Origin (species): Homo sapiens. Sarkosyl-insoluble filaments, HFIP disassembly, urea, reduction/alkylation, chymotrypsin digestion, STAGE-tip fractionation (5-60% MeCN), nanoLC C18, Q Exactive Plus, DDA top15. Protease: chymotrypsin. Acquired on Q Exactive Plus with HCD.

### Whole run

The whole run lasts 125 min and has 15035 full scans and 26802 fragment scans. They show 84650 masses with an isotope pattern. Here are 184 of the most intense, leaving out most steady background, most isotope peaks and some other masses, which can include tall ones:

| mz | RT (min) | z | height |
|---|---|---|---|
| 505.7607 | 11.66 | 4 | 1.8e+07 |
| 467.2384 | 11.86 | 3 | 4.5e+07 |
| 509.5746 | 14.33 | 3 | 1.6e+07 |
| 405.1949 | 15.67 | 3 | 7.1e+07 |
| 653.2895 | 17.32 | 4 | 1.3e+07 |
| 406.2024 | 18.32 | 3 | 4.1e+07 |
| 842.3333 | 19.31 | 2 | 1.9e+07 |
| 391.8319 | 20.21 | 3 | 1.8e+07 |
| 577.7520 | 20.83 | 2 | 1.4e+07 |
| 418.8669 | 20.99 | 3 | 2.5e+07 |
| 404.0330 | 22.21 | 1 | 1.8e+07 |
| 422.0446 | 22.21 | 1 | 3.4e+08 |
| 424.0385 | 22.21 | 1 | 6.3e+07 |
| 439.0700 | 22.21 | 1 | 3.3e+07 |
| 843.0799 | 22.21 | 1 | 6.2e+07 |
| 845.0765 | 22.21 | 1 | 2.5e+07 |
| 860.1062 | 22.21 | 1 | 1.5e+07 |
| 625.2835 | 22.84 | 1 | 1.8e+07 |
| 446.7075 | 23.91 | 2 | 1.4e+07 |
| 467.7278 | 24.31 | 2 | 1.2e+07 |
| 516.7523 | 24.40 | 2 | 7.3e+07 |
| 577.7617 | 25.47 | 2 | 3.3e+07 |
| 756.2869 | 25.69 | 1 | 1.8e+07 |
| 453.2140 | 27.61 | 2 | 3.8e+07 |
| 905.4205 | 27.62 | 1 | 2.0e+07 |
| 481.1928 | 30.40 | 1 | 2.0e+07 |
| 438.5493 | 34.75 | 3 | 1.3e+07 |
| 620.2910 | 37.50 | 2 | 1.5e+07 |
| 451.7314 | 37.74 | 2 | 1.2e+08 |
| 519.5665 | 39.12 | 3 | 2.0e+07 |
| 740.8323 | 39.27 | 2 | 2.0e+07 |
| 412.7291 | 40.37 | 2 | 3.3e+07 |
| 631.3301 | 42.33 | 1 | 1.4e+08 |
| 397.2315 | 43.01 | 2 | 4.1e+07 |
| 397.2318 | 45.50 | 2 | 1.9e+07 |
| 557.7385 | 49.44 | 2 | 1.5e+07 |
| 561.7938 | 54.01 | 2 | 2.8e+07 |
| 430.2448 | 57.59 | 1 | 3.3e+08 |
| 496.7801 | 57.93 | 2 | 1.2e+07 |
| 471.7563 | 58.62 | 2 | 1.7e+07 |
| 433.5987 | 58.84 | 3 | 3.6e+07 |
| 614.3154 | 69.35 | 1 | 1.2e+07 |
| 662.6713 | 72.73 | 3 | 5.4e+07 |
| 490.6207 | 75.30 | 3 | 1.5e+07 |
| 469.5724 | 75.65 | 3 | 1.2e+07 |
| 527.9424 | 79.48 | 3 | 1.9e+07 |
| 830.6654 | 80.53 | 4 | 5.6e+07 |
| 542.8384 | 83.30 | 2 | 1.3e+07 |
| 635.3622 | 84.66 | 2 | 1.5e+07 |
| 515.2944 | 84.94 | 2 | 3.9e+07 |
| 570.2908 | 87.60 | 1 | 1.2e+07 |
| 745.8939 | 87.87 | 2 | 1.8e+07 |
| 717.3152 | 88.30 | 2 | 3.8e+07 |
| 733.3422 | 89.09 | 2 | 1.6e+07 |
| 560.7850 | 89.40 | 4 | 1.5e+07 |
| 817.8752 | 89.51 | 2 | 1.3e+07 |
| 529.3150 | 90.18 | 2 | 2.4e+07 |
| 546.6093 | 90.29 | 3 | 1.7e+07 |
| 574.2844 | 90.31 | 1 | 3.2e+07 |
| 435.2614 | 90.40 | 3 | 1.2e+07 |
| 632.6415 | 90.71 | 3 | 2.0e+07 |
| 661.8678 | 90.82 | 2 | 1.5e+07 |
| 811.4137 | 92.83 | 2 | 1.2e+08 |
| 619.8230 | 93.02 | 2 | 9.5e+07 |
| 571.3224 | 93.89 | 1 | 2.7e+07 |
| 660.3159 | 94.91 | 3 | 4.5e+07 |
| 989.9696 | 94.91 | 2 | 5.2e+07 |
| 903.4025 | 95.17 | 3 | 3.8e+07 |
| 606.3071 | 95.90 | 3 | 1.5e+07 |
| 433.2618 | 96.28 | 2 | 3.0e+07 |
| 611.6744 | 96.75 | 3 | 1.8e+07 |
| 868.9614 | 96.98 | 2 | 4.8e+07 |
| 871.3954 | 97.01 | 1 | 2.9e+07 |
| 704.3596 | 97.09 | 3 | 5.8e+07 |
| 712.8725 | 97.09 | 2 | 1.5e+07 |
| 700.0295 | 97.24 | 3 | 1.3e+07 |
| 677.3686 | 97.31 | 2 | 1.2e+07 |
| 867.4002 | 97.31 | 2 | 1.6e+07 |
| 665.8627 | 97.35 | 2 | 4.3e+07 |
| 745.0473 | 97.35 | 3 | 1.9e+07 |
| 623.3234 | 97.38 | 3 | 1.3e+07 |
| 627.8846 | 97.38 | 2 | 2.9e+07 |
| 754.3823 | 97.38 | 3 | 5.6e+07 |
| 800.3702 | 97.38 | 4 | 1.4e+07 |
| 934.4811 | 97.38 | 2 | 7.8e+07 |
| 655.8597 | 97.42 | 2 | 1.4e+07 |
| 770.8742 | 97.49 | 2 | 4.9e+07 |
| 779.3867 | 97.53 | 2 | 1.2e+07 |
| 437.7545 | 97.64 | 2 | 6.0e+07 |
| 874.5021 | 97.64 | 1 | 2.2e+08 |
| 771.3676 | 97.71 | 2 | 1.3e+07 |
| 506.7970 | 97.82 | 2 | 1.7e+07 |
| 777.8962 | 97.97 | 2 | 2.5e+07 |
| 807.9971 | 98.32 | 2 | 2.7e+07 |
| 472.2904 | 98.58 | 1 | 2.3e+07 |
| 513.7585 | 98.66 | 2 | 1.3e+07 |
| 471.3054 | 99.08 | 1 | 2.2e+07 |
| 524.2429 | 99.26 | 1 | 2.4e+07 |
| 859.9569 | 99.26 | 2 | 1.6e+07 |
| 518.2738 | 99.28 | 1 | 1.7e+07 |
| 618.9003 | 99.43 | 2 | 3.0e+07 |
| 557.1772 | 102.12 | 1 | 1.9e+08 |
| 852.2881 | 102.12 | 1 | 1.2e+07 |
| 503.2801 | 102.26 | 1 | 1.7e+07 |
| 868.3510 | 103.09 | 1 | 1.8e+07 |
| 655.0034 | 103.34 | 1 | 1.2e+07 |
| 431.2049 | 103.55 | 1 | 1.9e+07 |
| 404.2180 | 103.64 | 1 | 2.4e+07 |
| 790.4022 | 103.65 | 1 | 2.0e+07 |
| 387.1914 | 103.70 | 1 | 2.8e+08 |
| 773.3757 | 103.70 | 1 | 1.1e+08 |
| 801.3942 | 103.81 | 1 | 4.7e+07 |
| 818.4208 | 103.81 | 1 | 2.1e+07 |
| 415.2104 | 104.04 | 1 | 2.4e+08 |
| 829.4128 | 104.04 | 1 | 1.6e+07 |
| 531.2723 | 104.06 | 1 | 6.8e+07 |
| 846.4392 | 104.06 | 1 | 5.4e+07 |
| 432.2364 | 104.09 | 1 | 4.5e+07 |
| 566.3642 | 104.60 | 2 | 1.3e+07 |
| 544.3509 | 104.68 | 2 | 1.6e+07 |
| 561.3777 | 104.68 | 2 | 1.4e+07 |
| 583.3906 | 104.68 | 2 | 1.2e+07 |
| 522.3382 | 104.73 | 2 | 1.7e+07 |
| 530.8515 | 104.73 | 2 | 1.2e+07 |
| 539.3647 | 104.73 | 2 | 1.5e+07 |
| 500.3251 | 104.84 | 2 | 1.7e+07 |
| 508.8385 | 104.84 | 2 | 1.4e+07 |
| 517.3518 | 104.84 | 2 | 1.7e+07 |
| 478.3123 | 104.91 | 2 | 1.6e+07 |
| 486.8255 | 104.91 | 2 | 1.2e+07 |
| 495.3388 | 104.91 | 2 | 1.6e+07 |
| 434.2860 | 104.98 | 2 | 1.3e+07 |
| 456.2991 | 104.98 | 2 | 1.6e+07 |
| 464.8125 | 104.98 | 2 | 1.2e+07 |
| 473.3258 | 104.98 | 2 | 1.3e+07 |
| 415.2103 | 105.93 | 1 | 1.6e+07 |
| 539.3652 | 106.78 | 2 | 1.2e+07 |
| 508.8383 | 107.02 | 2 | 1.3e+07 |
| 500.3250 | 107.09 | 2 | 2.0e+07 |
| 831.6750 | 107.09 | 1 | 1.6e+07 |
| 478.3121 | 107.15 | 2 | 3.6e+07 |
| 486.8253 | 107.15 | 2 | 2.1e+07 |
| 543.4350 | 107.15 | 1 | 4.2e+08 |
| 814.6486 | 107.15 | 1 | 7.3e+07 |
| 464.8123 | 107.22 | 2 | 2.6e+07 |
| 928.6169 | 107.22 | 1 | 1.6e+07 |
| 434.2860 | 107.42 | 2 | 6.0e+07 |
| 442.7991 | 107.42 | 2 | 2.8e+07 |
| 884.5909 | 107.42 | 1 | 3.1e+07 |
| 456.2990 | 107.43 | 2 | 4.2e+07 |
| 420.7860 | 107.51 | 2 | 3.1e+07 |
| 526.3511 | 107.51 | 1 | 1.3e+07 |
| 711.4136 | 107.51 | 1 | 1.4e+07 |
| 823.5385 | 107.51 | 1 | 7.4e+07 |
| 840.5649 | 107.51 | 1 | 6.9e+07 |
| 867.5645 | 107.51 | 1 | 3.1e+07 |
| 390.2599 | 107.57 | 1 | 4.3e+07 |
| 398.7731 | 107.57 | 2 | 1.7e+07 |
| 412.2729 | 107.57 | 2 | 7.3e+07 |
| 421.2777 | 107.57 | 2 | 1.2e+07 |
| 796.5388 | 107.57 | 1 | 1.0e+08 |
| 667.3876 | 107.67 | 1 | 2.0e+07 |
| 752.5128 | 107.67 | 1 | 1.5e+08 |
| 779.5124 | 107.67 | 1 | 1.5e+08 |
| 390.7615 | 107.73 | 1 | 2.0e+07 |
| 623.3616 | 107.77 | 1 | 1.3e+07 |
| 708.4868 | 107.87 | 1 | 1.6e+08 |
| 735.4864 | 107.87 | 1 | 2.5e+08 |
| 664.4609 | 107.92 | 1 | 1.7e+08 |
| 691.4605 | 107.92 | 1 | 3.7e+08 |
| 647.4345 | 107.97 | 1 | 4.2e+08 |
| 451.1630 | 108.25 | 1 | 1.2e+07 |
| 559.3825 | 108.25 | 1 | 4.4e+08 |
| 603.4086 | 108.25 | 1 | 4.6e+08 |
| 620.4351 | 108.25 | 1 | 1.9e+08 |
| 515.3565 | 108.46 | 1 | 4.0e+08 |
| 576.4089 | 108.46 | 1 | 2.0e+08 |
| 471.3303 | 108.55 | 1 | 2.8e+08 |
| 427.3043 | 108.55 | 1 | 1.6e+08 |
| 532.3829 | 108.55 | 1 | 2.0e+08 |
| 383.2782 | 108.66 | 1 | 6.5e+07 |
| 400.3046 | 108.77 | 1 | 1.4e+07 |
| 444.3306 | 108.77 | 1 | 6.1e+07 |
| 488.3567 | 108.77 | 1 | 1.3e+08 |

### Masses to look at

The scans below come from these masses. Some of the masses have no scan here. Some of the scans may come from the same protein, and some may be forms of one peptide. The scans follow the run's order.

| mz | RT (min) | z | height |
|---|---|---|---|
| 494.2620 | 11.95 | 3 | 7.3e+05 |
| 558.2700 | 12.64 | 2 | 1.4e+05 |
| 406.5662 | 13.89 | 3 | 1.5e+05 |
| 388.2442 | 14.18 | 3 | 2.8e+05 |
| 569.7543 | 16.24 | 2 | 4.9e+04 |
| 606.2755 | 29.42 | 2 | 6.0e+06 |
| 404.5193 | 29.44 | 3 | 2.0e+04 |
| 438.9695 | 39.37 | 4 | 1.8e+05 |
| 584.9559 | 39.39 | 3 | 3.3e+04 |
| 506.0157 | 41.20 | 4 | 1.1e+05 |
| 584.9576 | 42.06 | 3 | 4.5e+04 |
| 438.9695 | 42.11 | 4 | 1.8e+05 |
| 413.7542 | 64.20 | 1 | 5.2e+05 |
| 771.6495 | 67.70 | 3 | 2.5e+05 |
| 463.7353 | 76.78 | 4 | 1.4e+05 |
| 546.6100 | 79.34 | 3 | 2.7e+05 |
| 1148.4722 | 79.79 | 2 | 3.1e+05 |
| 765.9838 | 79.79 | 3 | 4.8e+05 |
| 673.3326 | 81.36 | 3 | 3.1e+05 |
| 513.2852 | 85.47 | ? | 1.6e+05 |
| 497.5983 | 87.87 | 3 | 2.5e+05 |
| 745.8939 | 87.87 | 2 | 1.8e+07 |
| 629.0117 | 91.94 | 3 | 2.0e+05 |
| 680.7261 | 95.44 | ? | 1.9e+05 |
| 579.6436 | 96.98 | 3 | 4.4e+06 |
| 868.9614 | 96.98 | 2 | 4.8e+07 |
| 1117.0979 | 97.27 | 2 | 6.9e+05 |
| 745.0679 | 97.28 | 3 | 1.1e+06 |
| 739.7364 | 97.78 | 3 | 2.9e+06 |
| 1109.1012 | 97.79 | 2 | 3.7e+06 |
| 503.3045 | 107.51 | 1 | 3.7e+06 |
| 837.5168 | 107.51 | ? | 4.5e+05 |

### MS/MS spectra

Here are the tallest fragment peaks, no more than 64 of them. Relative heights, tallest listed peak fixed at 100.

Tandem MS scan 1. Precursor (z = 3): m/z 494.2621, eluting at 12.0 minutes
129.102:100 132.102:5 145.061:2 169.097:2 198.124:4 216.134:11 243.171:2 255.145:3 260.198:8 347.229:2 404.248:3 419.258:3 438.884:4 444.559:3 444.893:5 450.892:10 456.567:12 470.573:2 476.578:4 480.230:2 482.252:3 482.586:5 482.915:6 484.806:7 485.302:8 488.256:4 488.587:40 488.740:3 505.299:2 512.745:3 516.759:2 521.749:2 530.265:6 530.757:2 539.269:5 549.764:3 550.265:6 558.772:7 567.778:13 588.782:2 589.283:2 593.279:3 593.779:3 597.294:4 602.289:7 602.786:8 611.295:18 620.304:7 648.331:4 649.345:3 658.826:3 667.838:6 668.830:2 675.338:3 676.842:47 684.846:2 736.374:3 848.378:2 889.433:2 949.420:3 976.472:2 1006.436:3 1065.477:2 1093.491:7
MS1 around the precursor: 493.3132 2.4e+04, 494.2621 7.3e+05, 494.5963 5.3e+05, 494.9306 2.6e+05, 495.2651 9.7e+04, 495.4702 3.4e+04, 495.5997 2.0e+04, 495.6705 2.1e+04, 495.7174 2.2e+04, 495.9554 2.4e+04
Top candidate: KGGSRSTASGSTGSKL
Conf.: firm, 99%
Close rivals: n/a
Source protein: RNA-binding Raly-like protein (RALYL, Q86SE5)
Fragment assignments: y1 132.10; internal-GS 145.06; b2-NH3 169.10; internal-SK-H2O 198.12; internal-SK 216.13; y2-NH3 243.17; y2 260.20; y3 347.23; y4 404.25; b11-NH3²⁺ 480.23; parent-H2O³⁺ 488.26; parent-NH3³⁺ 488.59; b11²⁺ 488.74; y5 505.30; b12-H2O²⁺ 530.27; b12-NH3²⁺ 530.76; b12²⁺ 539.27; b13-H2O²⁺ 558.77; b13²⁺ 567.78; b14-H2O²⁺ 602.29; b14-NH3²⁺ 602.79; b14²⁺ 611.30; y14²⁺ 648.33; y7 649.35; y15-H2O²⁺ 667.84; b15²⁺ 675.34; y15²⁺ 676.84; y8 736.37; b10 889.43; b11 976.47

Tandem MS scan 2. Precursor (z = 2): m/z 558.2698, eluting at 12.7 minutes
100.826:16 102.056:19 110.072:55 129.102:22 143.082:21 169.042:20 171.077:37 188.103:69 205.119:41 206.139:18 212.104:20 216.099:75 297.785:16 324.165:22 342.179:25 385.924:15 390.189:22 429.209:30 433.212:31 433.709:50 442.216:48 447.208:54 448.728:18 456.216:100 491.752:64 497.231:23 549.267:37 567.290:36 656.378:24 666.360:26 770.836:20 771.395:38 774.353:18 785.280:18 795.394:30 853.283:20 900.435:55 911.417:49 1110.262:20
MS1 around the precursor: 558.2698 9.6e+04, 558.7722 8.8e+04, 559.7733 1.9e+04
Top candidate: NTEDKVSHVS
Conf.: firm, 99%
Close rivals: n/a
Source protein: Phosphoglycerate kinase 1 (PGK1, P00558) (or a close relative)
Fragment assignments: immonium E 102.06; immonium H 110.07; a2 188.10; y2 205.12; b2 216.10; y3-H2O 324.17; y3 342.18; y4 429.21; y8-NH3²⁺ 442.22; b8-H2O²⁺ 447.21; b8²⁺ 456.22; b9-NH3²⁺ 497.23; parent-H2O²⁺ 549.27; y6 656.38; y7 771.40; b7 774.35; y8 900.44; b8 911.42

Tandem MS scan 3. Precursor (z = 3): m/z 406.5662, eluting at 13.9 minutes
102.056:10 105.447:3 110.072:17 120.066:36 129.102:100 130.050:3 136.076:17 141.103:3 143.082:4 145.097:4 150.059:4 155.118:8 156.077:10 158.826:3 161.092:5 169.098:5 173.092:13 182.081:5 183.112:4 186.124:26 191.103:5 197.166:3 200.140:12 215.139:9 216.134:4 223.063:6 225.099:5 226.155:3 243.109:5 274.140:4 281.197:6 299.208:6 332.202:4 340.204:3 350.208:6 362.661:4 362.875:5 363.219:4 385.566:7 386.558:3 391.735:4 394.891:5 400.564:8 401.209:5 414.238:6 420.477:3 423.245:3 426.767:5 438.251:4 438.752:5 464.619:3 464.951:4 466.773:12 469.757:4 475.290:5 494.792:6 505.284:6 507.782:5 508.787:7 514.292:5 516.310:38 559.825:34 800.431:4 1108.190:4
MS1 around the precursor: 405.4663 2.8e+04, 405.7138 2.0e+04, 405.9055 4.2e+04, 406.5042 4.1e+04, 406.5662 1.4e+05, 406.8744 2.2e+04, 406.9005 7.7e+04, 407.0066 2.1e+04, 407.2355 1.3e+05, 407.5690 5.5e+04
Top candidate: not identified

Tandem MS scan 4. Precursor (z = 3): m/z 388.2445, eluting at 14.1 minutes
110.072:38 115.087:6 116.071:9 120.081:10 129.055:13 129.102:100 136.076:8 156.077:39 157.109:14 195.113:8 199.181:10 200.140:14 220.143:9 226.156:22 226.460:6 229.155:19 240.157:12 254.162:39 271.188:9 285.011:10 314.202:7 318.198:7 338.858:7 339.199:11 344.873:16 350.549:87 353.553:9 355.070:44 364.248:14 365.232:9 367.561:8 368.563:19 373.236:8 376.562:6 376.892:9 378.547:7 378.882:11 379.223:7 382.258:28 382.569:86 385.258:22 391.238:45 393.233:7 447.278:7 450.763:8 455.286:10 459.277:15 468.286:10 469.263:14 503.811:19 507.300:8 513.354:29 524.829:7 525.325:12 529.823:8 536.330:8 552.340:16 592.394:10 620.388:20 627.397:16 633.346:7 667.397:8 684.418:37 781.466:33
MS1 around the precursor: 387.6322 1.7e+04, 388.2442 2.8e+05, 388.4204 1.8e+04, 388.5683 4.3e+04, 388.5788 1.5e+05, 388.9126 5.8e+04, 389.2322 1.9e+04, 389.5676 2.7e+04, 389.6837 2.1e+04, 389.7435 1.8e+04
Top candidate: RPKPGNKRPL
Conf.: firm, 99%
Close rivals: n/a
Source protein: RNA-binding Raly-like protein (RALYL, Q86SE5)
Fragment assignments: internal-PK 226.16; y2 229.16; b4²⁺ 240.16; b2 254.16; y5²⁺ 314.20; b3-H2O 364.25; b3-NH3 365.23; b3 382.26; parent-NH3³⁺ 382.57; y3 385.26; y7²⁺ 391.24; y8²⁺ 455.29; b8-NH3²⁺ 459.28; y9²⁺ 503.81; y4 513.35; b5 536.33; y5 627.40; b6-NH3 633.35; y6-NH3 667.40; y6 684.42; y7 781.47

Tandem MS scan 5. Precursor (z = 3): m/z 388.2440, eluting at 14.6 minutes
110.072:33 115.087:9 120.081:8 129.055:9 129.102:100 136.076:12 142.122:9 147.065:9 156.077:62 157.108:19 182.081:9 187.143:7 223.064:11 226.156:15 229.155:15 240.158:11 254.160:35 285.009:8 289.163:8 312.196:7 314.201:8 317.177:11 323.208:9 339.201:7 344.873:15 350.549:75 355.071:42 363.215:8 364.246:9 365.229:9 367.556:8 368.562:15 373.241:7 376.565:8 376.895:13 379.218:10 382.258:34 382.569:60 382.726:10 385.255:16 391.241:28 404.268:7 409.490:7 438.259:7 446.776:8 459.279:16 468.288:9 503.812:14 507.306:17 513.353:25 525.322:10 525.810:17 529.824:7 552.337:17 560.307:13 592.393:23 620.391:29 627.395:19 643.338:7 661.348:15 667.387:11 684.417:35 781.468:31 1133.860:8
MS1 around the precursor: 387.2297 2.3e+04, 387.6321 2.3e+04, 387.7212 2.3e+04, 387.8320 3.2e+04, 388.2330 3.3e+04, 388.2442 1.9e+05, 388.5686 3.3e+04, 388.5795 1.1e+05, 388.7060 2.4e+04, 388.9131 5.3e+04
The same precursor as scan 4. Recurring here: scan 4's y3, y4, y5, y5²⁺, y6, y7, y7²⁺ and y9²⁺.
Top candidate: RPKPGNKRPL
Conf.: firm, 99%
Close rivals: n/a
Source protein: RNA-binding Raly-like protein (RALYL, Q86SE5)
Fragment assignments: y2 229.16; b4²⁺ 240.16; b2 254.16; y5²⁺ 314.20; b6-NH3²⁺ 317.18; internal-PKP 323.21; b3-H2O 364.25; b3-NH3 365.23; b3 382.26; parent-NH3³⁺ 382.57; y7-NH3²⁺ 382.73; y3 385.26; y7²⁺ 391.24; y8-NH3²⁺ 446.78; b8-NH3²⁺ 459.28; y9²⁺ 503.81; b9-H2O²⁺ 507.31; y4 513.35; y5 627.40; y6-NH3 667.39; y6 684.42; y7 781.47

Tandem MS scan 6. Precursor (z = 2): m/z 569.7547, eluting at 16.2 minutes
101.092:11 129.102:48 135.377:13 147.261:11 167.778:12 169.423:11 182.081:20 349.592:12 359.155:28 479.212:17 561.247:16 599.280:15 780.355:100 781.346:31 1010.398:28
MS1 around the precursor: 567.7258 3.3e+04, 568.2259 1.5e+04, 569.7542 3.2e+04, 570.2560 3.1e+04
Top candidate: KDDPRDETY
Conf.: fair, 80%
Close rivals: n/a
Source protein: E3 ubiquitin-protein ligase ZFP91 (ZFP91, Q96JP5), if the peptide is right
Fragment assignments: y1 182.08; b3 359.16; b8²⁺ 479.21; parent-NH3²⁺ 561.25; internal-PRDET 599.28; y6 780.36; y8 1010.40

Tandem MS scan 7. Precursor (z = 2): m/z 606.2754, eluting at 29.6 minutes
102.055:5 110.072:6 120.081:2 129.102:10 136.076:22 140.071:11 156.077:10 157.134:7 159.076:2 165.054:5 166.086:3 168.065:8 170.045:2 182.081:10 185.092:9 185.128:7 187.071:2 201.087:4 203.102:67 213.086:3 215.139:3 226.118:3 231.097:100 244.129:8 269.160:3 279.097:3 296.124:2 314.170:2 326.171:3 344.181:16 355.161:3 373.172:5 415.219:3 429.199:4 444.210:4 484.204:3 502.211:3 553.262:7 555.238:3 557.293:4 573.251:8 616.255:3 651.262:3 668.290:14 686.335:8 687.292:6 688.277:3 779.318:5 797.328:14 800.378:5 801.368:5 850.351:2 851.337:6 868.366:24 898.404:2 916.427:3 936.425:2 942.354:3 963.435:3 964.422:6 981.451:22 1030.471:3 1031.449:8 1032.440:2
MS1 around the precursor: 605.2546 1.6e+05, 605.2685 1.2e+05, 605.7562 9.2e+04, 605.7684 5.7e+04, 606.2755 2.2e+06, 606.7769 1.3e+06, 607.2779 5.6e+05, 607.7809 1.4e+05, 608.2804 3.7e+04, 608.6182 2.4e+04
Top candidate: TELAEDKENY
Conf.: firm, 99%
Close rivals: n/a
Source protein: Heat shock protein HSP 90-alpha (HSP90AA1, P07900)
Fragment assignments: immonium E 102.06; immonium Y 136.08; internal-LA-CO 157.13; y1 182.08; internal-LA 185.13; internal-AE 201.09; a2 203.10; b2-H2O 213.09; b2 231.10; internal-DK 244.13; y2-NH3 279.10; y2 296.12; internal-ELA 314.17; b3-H2O 326.17; b3 344.18; internal-EDK-H2O 355.16; internal-EDK 373.17; b4 415.22; internal-LAED 429.20; internal-AEDK 444.21; internal-EDKE 502.21; y4 553.26; y5-NH3 651.26; y5 668.29; y6-H2O 779.32; y6 797.33; y7-H2O 850.35; y7-NH3 851.34; y7 868.37; b8 916.43; y8-H2O 963.44; y8-NH3 964.42; y8 981.45; b9 1030.47

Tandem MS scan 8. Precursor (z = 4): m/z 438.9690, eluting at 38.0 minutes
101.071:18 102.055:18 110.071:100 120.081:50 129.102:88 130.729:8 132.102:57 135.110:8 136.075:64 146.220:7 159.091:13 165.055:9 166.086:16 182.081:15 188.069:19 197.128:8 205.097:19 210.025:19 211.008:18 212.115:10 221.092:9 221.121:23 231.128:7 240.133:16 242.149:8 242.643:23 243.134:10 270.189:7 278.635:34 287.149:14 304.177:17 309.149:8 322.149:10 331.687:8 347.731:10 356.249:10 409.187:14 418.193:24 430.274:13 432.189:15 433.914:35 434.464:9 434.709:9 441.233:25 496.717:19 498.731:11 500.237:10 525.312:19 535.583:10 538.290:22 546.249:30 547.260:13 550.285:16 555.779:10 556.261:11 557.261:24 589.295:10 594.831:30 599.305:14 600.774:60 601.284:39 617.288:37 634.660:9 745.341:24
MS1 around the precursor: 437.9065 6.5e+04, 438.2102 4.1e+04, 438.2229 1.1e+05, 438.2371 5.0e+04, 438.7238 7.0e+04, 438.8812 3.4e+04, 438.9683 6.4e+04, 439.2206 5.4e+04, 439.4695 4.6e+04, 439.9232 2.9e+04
Top candidate: FRHDSGYEVHHQKL
Conf.: firm, 99%
Close rivals: n/a
Source protein: Amyloid-beta precursor protein (APP, P05067)
Fragment assignments: immonium Q 101.07; immonium E 102.06; immonium H 110.07; immonium F 120.08; y1 132.10; immonium Y 136.08; b3-H2O²⁺ 212.12; internal-GY 221.09; b3²⁺ 221.12; b4²⁺ 278.64; b2-NH3 287.15; b2 304.18; b5²⁺ 322.15; y5²⁺ 331.69; b7²⁺ 432.19; parent-H2O⁴⁺ 434.46; parent-NH3⁴⁺ 434.71; b3 441.23; b8²⁺ 496.72; y4 525.31; b9²⁺ 546.25; y9²⁺ 555.78; b4 556.26; y10²⁺ 599.31

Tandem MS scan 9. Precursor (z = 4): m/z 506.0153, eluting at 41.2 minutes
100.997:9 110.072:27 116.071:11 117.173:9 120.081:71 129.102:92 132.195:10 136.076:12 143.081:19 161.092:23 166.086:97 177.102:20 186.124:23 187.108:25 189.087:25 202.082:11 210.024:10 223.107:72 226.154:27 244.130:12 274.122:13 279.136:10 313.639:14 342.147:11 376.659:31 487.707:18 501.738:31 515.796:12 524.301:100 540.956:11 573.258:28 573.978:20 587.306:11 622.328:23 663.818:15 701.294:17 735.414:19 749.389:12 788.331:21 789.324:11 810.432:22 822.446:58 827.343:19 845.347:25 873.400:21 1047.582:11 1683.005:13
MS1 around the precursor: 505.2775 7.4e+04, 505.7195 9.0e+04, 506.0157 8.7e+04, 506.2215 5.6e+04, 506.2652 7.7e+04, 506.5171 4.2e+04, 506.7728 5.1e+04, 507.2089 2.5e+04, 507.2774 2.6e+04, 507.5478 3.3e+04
Top candidate: TSNVTNKNDPKSINSRVF
Conf.: good, 90%
Close rivals: n/a
Source protein: RNA-binding Raly-like protein (RALYL, Q86SE5)
Fragment assignments: immonium F 120.08; a2 161.09; y1 166.09; b2 189.09; y9-NH3²⁺ 515.80; y9²⁺ 524.30; y5 622.33; y6 735.41; y14²⁺ 810.43; y7 822.45; y9 1047.58

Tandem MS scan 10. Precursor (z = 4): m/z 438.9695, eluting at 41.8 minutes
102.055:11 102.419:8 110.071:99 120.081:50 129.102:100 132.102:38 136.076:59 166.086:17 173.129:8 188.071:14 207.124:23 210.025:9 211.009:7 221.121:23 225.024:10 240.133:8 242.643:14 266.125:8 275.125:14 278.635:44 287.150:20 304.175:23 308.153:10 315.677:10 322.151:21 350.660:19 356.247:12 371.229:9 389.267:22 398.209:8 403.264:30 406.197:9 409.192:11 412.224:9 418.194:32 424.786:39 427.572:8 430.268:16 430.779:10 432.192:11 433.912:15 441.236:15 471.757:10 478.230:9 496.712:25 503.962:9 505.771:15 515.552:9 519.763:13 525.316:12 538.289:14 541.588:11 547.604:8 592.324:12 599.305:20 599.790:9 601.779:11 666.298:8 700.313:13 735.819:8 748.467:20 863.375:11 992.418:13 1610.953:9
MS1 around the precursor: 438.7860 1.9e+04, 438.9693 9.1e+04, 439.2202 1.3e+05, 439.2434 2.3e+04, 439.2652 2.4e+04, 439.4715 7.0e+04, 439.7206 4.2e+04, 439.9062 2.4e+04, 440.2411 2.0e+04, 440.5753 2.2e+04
The same precursor as scan 8, but 4 min later. The peaks in common include that scan's b3²⁺, b4²⁺, b5²⁺, b7²⁺, b8²⁺, y1, y4 and y10²⁺.
Top candidate: FRHDSGYEVHHQKL
Conf.: firm, 99%
Close rivals: n/a
Source protein: Amyloid-beta precursor protein (APP, P05067)
Fragment assignments: immonium E 102.06; immonium H 110.07; immonium F 120.08; y1 132.10; immonium Y 136.08; b3²⁺ 221.12; internal-HQ 266.13; internal-HH 275.13; b4²⁺ 278.64; b2-NH3 287.15; b2 304.18; b5²⁺ 322.15; b6²⁺ 350.66; y3-NH3 371.23; internal-RHD 409.19; b7²⁺ 432.19; b3 441.24; b8²⁺ 496.71; y4 525.32; y10²⁺ 599.31; b6 700.31; b7 863.38; b8 992.42

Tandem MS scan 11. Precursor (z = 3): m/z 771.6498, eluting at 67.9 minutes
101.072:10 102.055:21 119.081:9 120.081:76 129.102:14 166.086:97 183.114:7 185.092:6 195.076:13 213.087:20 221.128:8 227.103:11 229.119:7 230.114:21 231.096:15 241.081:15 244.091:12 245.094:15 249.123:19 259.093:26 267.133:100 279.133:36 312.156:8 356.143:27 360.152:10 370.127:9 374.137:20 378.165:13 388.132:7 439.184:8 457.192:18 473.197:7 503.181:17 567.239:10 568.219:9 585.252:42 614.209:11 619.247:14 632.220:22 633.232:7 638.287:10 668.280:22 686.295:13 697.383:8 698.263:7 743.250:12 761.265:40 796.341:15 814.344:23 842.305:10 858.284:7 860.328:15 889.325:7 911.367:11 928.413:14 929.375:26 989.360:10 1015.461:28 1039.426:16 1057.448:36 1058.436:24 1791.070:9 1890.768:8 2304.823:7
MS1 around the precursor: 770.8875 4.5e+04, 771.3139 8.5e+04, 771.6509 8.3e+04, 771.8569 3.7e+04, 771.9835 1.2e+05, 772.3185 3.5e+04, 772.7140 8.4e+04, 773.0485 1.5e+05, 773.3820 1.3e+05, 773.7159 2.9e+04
Top candidate: PEETQTQDQPM[+15.9949]EEEEVETF via the M+1 peak
Conf.: firm, 98%
Close rivals: n/a
Source protein: Heat shock protein HSP 90-alpha (HSP90AA1, P07900) (or a close relative)
Fragment assignments: immonium Q 101.07; immonium E 102.06; immonium F 120.08; y1 166.09; internal-ET-H2O 213.09; b2 227.10; internal-EV 229.12; internal-TQ 230.11; internal-ET 231.10; internal-EE-H2O 241.08; internal-QD 244.09; internal-PM[+15.9949] 245.09; y2-H2O 249.12; internal-EE 259.09; y2 267.13; b3 356.14; internal-PM[+15.9949]E 374.14; y3-H2O 378.17; internal-EEE 388.13; b4-H2O 439.18; b4 457.19; internal-QTQD 473.20; internal-PM[+15.9949]EE 503.18; b5-H2O 567.24; b5-NH3 568.22; b5 585.25; internal-PM[+15.9949]EEE 632.22; b6-H2O 668.28; b6 686.30; internal-PM[+15.9949]EEEE 761.27; b7-H2O 796.34; b7 814.34; b8-H2O 911.37; b8 929.38; b9-H2O 1039.43; b9 1057.45

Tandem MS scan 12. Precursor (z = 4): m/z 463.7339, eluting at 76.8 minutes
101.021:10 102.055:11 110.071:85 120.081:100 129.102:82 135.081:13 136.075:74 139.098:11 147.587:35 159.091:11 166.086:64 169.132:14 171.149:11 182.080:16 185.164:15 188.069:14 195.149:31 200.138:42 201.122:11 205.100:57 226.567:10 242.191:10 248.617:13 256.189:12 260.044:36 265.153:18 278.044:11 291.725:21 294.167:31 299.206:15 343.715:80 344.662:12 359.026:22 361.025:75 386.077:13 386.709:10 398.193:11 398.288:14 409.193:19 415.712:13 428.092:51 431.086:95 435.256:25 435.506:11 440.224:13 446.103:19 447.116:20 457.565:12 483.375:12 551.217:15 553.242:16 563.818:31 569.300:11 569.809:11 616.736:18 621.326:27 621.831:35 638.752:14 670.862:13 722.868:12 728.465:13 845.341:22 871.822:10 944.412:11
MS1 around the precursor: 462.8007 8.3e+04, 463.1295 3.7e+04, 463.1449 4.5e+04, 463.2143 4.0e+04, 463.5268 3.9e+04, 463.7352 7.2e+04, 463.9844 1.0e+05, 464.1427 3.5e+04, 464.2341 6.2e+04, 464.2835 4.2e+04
Top candidate: RHDSGYEVHHQKLVF
Conf.: firm, 99%
Close rivals: n/a
Source protein: Amyloid-beta precursor protein (APP, P05067)
Fragment assignments: immonium E 102.06; immonium H 110.07; immonium F 120.08; immonium Y 136.08; b2²⁺ 147.59; y1 166.09; b3²⁺ 205.10; b4²⁺ 248.62; y2 265.15; b2 294.17; b3 409.19; b5 553.24; b7 845.34; b8 944.41

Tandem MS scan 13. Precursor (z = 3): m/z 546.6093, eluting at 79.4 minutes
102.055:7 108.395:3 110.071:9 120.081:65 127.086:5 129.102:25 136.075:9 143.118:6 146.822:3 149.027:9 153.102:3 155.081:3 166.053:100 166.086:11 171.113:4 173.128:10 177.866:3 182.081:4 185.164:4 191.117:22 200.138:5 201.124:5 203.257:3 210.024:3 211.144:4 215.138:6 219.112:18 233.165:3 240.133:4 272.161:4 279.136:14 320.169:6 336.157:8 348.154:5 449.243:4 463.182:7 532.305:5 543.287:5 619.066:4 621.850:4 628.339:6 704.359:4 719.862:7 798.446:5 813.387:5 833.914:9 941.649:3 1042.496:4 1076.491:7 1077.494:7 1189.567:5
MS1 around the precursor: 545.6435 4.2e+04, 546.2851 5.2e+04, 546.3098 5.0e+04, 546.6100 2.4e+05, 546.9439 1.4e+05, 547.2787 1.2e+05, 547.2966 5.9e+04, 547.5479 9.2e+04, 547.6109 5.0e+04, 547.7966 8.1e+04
Top candidate: FAEDVGSNKGAIIGLM[+15.9949]
Conf.: firm, 99%
Close rivals: n/a
Source protein: Amyloid-beta precursor protein (APP, P05067)
Fragment assignments: immonium E 102.06; immonium F 120.08; internal-IG-CO 143.12; y1 166.05; internal-IG 171.11; a2 191.12; y2-CH4SO 215.14; b2 219.11; y3-CH4SO 272.16; y2 279.14; y3 336.16; b3 348.15; y4 449.24; b4 463.18; b11 1076.49; b11+i 1077.49; b12 1189.57

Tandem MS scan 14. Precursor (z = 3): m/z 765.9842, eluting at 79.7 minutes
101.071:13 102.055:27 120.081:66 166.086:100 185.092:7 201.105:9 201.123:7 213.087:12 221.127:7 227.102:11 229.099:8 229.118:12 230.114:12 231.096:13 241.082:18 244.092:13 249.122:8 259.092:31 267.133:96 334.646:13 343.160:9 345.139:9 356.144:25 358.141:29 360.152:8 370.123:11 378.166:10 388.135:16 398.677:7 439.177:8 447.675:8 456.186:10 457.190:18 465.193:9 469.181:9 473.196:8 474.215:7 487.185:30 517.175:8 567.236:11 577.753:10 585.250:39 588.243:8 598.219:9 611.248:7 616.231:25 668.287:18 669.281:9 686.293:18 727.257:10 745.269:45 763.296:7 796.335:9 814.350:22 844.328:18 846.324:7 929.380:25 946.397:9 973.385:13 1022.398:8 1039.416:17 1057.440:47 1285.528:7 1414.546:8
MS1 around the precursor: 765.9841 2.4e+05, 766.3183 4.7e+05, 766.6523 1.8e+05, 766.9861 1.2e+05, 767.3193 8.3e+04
Top candidate: PEETQTQDQPMEEEEVETF
Conf.: firm, 99%
Close rivals: n/a
Source protein: Heat shock protein HSP 90-alpha (HSP90AA1, P07900) (or a close relative)
Fragment assignments: immonium Q 101.07; immonium E 102.06; immonium F 120.08; y1 166.09; internal-PM-CO 201.11; internal-EV-CO 201.12; internal-ET-H2O 213.09; b2 227.10; internal-PM 229.10; internal-EV 229.12; internal-TQ 230.11; internal-ET 231.10; internal-EE-H2O 241.08; internal-QD 244.09; y2-H2O 249.12; internal-EE 259.09; y2 267.13; internal-TQD 345.14; b3 356.14; internal-PME 358.14; internal-EEE-H2O 370.12; y3-H2O 378.17; internal-EEE 388.14; b4-H2O 439.18; b4 457.19; internal-QTQD 473.20; internal-PMEE 487.19; internal-EEEE 517.18; b5-H2O 567.24; b5 585.25; b6-H2O 668.29; b6 686.29; internal-PMEEEE 745.27; b7 814.35; b8 929.38; b9 1057.44; b11 1285.53

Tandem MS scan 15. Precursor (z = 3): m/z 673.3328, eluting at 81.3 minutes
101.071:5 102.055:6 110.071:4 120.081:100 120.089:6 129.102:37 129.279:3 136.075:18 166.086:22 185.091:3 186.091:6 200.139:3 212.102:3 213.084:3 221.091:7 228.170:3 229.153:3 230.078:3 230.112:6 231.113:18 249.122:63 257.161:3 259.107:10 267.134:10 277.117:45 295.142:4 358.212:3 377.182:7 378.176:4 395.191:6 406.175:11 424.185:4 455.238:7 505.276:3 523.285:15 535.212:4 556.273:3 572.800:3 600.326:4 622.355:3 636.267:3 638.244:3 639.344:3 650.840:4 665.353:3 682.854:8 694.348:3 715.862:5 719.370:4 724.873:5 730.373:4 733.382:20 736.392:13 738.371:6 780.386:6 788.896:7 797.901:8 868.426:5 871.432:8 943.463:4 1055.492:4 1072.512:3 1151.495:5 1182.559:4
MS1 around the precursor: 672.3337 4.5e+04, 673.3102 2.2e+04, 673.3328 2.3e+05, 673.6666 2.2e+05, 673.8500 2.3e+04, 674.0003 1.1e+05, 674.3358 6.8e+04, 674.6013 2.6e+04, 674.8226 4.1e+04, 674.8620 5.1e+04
Top candidate: EFFETSAKDNINVKQTF
Conf.: firm, 99%
Close rivals: n/a
Source protein: Ras-related protein Rab-3C (RAB3C, Q96E17)
Fragment assignments: immonium Q 101.07; a1 102.06; immonium F 120.08; y1 166.09; internal-AK 200.14; internal-QT-H2O 212.10; internal-VK 228.17; internal-DN 230.08; internal-QT 230.11; a2 249.12; internal-KQ 257.16; b2-H2O 259.11; y2 267.13; b2 277.12; internal-FF 295.14; y3-H2O 377.18; y3 395.19; b3-H2O 406.18; b3 424.19; y4-H2O 505.28; y4 523.29; b4-H2O 535.21; y5 622.36; b5-H2O 636.27; y11²⁺ 639.34; y12²⁺ 682.85; y6-NH3 719.37; y13-NH3²⁺ 724.87; y13²⁺ 733.38; y6 736.39; y14-H2O²⁺ 788.90; y14²⁺ 797.90; y15²⁺ 871.43; b10-H2O 1151.50

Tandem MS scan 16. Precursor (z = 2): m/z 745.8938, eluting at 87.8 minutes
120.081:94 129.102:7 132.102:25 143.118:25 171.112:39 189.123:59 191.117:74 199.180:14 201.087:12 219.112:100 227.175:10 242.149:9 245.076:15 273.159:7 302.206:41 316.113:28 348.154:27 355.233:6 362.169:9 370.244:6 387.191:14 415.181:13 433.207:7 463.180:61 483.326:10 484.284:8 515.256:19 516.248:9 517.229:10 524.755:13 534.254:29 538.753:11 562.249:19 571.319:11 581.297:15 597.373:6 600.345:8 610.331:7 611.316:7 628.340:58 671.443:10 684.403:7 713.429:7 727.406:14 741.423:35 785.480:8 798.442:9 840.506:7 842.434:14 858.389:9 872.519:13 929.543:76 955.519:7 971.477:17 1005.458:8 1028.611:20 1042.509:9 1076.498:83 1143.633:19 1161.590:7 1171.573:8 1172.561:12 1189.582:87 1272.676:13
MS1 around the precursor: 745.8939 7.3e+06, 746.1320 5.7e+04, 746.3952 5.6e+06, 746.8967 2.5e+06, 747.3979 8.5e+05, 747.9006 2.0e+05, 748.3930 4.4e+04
Against scan 13, the neutral mass is about 147.03 Da lighter. Shared peaks include scan 13's b2, b3, b4, b11 and b12. Shifted by that mass: that scan's y2 to 132.10 (y1 here), y3 to 189.12 (y2 here), y4 to 302.21 (y3 here).
Top candidate: FAEDVGSNKGAIIGL
Conf.: firm, 99%
Close rivals: n/a
Source protein: Amyloid-beta precursor protein (APP, P05067)
Fragment assignments: immonium F 120.08; y1 132.10; y2-H2O 171.11; y2 189.12; a2 191.12; internal-II-CO 199.18; internal-AE 201.09; b2 219.11; internal-II 227.18; internal-GAI 242.15; internal-ED 245.08; y3 302.21; internal-AED 316.11; b3 348.15; internal-GAII 355.23; internal-KGAI 370.24; internal-AEDV 415.18; b4 463.18; a5 534.25; b11²⁺ 538.75; b5 562.25; y7 671.44; y8 785.48; y9 872.52; y10 929.54; b10 1005.46; y11 1028.61; b11 1076.50; y12 1143.63; a12 1161.59; b12-H2O 1171.57; b12-NH3 1172.56; b12 1189.58; y13 1272.68

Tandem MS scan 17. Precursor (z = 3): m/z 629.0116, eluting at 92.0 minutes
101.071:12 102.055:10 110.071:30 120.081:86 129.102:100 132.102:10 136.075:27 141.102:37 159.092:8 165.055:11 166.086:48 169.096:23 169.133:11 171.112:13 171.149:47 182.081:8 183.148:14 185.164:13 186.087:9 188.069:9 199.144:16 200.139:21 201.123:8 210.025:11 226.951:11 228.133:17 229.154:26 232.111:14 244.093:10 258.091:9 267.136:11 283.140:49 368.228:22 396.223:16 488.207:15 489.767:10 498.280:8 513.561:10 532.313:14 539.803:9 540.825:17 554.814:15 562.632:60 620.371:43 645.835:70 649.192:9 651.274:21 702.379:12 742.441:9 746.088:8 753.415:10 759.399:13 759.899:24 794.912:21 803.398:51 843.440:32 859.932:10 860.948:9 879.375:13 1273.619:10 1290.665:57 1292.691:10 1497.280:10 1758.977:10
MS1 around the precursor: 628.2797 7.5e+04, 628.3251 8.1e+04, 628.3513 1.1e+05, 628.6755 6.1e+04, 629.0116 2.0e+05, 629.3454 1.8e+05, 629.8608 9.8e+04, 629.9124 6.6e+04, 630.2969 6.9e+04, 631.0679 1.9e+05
Top candidate: VVPANIPDEELKRVASF via the M+1 peak
Conf.: good, 90%
Close rivals: n/a
Source protein: Phosphatidylinositol-3,5-bisphosphate 3-phosphatase MTMR2 (MTMR2, Q13614)
Fragment assignments: immonium E 102.06; immonium F 120.08; y1 166.09; a2 171.15; b2 199.14; internal-PAN 283.14; internal-PANI 396.22; y9²⁺ 539.80; y15³⁺ 562.63; y11²⁺ 645.84; y12²⁺ 702.38; y13²⁺ 759.40; y13²⁺+i 759.90; y14²⁺ 794.91; y15²⁺ 843.44; y11 1290.67

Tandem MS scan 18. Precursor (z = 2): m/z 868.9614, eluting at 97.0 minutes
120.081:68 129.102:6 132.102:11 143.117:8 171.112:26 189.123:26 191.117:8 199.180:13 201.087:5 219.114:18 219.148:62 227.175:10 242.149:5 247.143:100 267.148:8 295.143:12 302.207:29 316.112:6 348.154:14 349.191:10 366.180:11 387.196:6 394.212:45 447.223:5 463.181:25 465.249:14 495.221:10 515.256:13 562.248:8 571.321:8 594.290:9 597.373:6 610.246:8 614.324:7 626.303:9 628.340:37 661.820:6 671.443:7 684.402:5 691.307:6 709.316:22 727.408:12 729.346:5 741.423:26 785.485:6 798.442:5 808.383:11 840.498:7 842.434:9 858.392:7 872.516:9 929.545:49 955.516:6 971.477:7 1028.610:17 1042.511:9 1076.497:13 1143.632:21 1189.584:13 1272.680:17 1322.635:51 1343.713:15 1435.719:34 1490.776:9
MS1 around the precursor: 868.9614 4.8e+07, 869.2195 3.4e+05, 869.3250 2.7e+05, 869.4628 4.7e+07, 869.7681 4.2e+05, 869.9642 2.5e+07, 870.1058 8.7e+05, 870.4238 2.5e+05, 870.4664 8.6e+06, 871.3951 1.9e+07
Against scan 16, this peptide measures about 246.14 Da heavier. The peaks in common include that scan's y3, y7, y8, y9, y10, y11, y12 and y13. Shifted by that mass: that scan's b2 to 465.25 (b4 here), b3 to 594.29 (b5 here), b4 to 709.32 (b6 here), b5 to 808.38 (b7 here), b11 to 1322.64 (b13 here).
Top candidate: VFFAEDVGSNKGAIIGL
Conf.: firm, 99%
Close rivals: n/a
Source protein: Amyloid-beta precursor protein (APP, P05067)
Fragment assignments: immonium F 120.08; y1 132.10; y2-H2O 171.11; y2 189.12; internal-FA-CO 191.12; internal-II-CO 199.18; internal-AE 201.09; internal-FA 219.11; a2 219.15; internal-II 227.18; internal-GAI 242.15; b2 247.14; internal-FF-CO 267.15; internal-FF 295.14; y3 302.21; internal-AED 316.11; internal-FAE 348.15; internal-FFA 366.18; internal-GSNK 387.20; b3 394.21; internal-FAED 463.18; b4 465.25; internal-FFAE 495.22; b5 594.29; b12²⁺ 626.30; b13²⁺ 661.82; y7 671.44; b6-H2O 691.31; b6 709.32; y8 785.49; b7 808.38; y9 872.52; y10 929.55; y11 1028.61; y12 1143.63; y13 1272.68; b13 1322.64; y14 1343.71; b14 1435.72; y15 1490.78

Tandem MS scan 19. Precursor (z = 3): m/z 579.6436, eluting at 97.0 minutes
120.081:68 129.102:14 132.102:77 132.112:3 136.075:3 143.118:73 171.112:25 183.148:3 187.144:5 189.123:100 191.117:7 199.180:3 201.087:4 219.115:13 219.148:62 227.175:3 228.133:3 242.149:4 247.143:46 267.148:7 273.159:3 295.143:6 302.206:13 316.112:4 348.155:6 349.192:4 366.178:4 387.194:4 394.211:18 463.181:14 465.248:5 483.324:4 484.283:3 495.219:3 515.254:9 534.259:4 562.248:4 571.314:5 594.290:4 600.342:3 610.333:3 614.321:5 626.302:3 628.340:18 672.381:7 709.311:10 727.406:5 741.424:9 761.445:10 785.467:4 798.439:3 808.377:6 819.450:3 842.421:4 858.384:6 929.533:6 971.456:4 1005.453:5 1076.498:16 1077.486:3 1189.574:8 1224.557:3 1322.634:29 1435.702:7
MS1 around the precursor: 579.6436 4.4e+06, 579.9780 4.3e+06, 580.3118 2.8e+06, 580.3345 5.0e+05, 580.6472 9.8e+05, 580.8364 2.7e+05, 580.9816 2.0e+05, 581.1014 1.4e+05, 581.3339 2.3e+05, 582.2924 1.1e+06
The same neutral mass as scan 18, at another charge and at about the same time. Shared peaks include that scan's b5, b6, b12²⁺, b13, y1, y2, y3 and y10.
Top candidate: VFFAEDVGSNKGAIIGL
Conf.: firm, 99%
Close rivals: n/a
Source protein: Amyloid-beta precursor protein (APP, P05067)
Fragment assignments: immonium F 120.08; y1 132.10; y2-H2O 171.11; y2 189.12; internal-II-CO 199.18; internal-AE 201.09; a2 219.15; internal-II 227.18; internal-GAI 242.15; b2 247.14; internal-FF-CO 267.15; internal-FF 295.14; y3 302.21; internal-AED 316.11; internal-FAE 348.16; internal-FFA 366.18; internal-GSNK 387.19; b3 394.21; internal-FAED 463.18; b4 465.25; internal-FFAE 495.22; b5 594.29; b12²⁺ 626.30; b6 709.31; y10 929.53; b13 1322.63

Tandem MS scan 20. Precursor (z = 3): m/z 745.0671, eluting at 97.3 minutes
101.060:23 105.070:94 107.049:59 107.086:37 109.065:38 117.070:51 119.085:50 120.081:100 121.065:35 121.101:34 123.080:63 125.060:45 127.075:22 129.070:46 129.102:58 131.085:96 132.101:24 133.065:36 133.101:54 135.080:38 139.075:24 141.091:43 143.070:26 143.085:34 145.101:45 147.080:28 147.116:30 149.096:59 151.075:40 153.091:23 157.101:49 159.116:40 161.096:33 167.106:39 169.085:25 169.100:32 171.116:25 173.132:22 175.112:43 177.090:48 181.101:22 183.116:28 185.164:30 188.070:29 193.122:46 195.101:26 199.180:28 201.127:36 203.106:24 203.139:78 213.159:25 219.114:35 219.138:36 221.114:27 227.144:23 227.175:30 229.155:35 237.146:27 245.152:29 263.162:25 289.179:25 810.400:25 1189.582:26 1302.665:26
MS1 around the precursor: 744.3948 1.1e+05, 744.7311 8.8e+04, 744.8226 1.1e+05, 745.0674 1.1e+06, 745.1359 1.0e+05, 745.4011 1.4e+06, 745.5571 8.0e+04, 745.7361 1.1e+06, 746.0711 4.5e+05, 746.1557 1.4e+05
Top candidate: FAEDVGSNKGAIIGLM[+15.9949]VGGVVIA
Conf.: tentative, 60%
Close rivals: n/a
Source protein: Amyloid-beta precursor protein (APP, P05067), if the peptide is right
Fragment assignments: immonium F 120.08; y2 203.14; b2 219.11; b16²⁺ 810.40; b12 1189.58; b13 1302.67

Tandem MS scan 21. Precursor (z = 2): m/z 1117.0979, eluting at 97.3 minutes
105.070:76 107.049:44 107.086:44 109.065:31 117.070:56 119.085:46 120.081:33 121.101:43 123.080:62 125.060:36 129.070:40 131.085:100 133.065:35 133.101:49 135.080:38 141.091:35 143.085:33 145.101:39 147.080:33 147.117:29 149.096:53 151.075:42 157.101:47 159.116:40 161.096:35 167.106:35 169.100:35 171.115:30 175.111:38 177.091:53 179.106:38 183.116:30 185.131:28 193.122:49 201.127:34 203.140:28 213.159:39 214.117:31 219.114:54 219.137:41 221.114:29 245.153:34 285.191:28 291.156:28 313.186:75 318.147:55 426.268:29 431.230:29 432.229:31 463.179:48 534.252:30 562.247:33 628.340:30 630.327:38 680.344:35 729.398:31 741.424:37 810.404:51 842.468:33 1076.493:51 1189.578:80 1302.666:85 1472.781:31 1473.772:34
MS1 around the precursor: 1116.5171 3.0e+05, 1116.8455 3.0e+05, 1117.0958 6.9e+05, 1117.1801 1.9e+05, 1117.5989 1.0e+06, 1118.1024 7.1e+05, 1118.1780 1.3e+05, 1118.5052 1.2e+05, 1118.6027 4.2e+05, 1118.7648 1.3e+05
Relative to scan 13, this peptide measures about 595.38 Da heavier. Shared peaks include that scan's b2, b4, b11 and b12.
Top candidate: FAEDVGSNKGAIIGLM[+15.9949]VGGVVIA
Conf.: good, 90%
Close rivals: n/a
Source protein: Amyloid-beta precursor protein (APP, P05067)
Fragment assignments: immonium F 120.08; y2 203.14; b2 219.11; b4 463.18; a5 534.25; b5 562.25; b14²⁺ 680.34; b16²⁺ 810.40; b11 1076.49; b12 1189.58; b13 1302.67

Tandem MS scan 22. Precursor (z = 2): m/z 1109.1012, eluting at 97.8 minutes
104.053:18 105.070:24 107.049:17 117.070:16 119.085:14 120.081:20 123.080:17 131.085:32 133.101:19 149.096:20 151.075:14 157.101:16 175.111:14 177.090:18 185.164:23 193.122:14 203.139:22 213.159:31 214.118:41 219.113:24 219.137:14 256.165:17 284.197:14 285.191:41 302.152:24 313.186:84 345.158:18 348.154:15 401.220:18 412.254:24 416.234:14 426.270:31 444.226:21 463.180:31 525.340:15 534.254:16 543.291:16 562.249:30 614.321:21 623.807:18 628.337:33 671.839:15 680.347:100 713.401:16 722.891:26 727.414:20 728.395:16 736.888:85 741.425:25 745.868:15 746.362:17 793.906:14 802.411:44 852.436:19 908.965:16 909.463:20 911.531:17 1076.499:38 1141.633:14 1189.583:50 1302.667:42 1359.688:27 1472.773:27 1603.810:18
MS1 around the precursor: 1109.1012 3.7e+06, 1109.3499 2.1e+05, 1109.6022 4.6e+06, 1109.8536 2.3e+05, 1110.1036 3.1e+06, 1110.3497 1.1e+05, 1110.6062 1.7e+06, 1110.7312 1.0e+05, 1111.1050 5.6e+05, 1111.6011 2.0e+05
Relative to scan 21, this peptide measures about 15.99 Da lighter. The peaks in common include scan 21's b2, b4, b5, b11, b12, b13, b14²⁺ and y2. Moved by the same mass, divided by the ion's charge: that scan's b16²⁺ to 802.41.
Top candidate: FAEDVGSNKGAIIGLMVGGVVIA
Conf.: firm, 99%
Close rivals: n/a
Source protein: Amyloid-beta precursor protein (APP, P05067)
Fragment assignments: immonium M 104.05; immonium F 120.08; y2 203.14; internal-VGG 214.12; b2 219.11; internal-GVV 256.17; y3-H2O 284.20; internal-GLM 302.15; internal-VGGV 313.19; internal-MVGG 345.16; b3 348.15; internal-GLMV 401.22; b4 463.18; a5 534.25; b5 562.25; b14-NH3²⁺ 671.84; b14²⁺ 680.35; b15²⁺ 736.89; b16²⁺ 802.41; b19²⁺ 908.97; b19²⁺+i 909.46; b11 1076.50; b12 1189.58; b13 1302.67; b14 1359.69; b15 1472.77; b16 1603.81

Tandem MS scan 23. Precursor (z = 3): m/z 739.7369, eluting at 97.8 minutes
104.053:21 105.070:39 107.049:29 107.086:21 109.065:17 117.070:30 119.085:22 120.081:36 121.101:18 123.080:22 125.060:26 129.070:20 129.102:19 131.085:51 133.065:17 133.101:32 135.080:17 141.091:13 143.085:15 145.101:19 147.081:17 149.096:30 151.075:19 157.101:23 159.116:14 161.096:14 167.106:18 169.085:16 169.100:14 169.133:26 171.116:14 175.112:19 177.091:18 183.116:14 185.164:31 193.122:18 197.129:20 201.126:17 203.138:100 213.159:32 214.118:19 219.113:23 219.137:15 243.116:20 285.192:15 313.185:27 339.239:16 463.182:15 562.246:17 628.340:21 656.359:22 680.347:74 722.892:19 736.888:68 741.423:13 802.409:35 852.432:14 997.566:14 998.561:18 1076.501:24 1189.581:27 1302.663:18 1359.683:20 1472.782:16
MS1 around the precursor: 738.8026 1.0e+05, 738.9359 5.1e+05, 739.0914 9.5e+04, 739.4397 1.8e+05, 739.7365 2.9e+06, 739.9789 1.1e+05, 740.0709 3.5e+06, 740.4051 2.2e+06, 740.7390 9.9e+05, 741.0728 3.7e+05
Same neutral mass as scan 22, in a different charge state and at about the same time. Shared peaks include scan 22's b12, b13, b14, b14²⁺, b15, b15²⁺, b16²⁺ and y2.
Top candidate: FAEDVGSNKGAIIGLMVGGVVIA
Conf.: good, 90%
Close rivals: n/a
Source protein: Amyloid-beta precursor protein (APP, P05067)
Fragment assignments: immonium M 104.05; immonium F 120.08; y2 203.14; internal-VGG 214.12; b2 219.11; internal-VGGV 313.19; b4 463.18; b5 562.25; b14²⁺ 680.35; b15²⁺ 736.89; b16²⁺ 802.41; b11 1076.50; b12 1189.58; b13 1302.66; b14 1359.68; b15 1472.78

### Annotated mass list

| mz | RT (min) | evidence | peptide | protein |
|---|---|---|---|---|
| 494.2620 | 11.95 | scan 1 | KGGSRSTASGSTGSKL | RALYL |
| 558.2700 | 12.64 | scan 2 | NTEDKVSHVS | PGK1 (or a close relative) |
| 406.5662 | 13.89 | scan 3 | not assigned | - |
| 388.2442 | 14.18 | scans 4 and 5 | RPKPGNKRPL | RALYL |
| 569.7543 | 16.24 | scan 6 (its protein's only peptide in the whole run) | KDDPRDETY (uncertain) | ZFP91, if the peptide is right (rests on one peptide) |
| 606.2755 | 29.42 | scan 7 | TELAEDKENY | HSP90AA1 |
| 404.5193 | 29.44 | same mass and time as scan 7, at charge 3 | TELAEDKENY | HSP90AA1 |
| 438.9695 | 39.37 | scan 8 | FRHDSGYEVHHQKL | APP |
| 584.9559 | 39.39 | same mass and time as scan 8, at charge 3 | FRHDSGYEVHHQKL | APP |
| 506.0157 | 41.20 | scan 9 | TSNVTNKNDPKSINSRVF | RALYL |
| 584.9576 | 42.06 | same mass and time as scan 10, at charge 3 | FRHDSGYEVHHQKL | APP |
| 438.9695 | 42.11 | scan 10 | FRHDSGYEVHHQKL | APP |
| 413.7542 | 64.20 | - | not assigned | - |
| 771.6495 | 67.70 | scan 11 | PEETQTQDQPM[+15.9949]EEEEVETF via the M+1 peak | HSP90AA1 (or a close relative) |
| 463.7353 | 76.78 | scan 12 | RHDSGYEVHHQKLVF | APP |
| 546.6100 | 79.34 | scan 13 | FAEDVGSNKGAIIGLM[+15.9949] | APP |
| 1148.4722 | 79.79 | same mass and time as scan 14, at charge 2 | PEETQTQDQPMEEEEVETF | HSP90AA1 (or a close relative) |
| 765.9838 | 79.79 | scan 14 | PEETQTQDQPMEEEEVETF | HSP90AA1 (or a close relative) |
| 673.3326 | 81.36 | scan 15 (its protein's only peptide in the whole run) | EFFETSAKDNINVKQTF | RAB3C (rests on one peptide) |
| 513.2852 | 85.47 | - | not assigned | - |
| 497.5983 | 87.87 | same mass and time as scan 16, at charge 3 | FAEDVGSNKGAIIGL | APP |
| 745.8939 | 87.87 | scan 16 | FAEDVGSNKGAIIGL | APP |
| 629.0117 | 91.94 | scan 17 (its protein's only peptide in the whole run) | VVPANIPDEELKRVASF via the M+1 peak | MTMR2 (rests on one peptide) |
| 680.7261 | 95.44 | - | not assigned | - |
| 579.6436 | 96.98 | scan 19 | VFFAEDVGSNKGAIIGL | APP |
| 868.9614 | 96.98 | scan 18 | VFFAEDVGSNKGAIIGL | APP |
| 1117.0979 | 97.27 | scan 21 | FAEDVGSNKGAIIGLM[+15.9949]VGGVVIA | APP |
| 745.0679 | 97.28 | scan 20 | FAEDVGSNKGAIIGLM[+15.9949]VGGVVIA (uncertain) | APP, if the peptide is right |
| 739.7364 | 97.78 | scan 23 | FAEDVGSNKGAIIGLMVGGVVIA | APP |
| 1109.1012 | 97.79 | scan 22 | FAEDVGSNKGAIIGLMVGGVVIA | APP |
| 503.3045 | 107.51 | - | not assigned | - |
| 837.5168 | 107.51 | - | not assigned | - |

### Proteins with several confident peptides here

- Scans 1, 4, 5 and 9: 3 peptides of RNA-binding Raly-like protein (RALYL, Q86SE5). These scans cover residues 7-24, 97-106 and 176-191 of its 291 residues.
- Scans 7, 11 and 14: 2 peptides of Heat shock protein HSP 90-alpha (HSP90AA1, P07900). These scans cover residues 2-20 and 425-434 of its 732 residues. 1 of the peptides could also come from a close relative.
- Scans 8, 10, 12, 13, 16, 18, 19, 21, 22 and 23: 6 peptides of Amyloid-beta precursor protein (APP, P05067). These scans cover residues 675-713 of its 770 residues. Scan 20 may belong here too.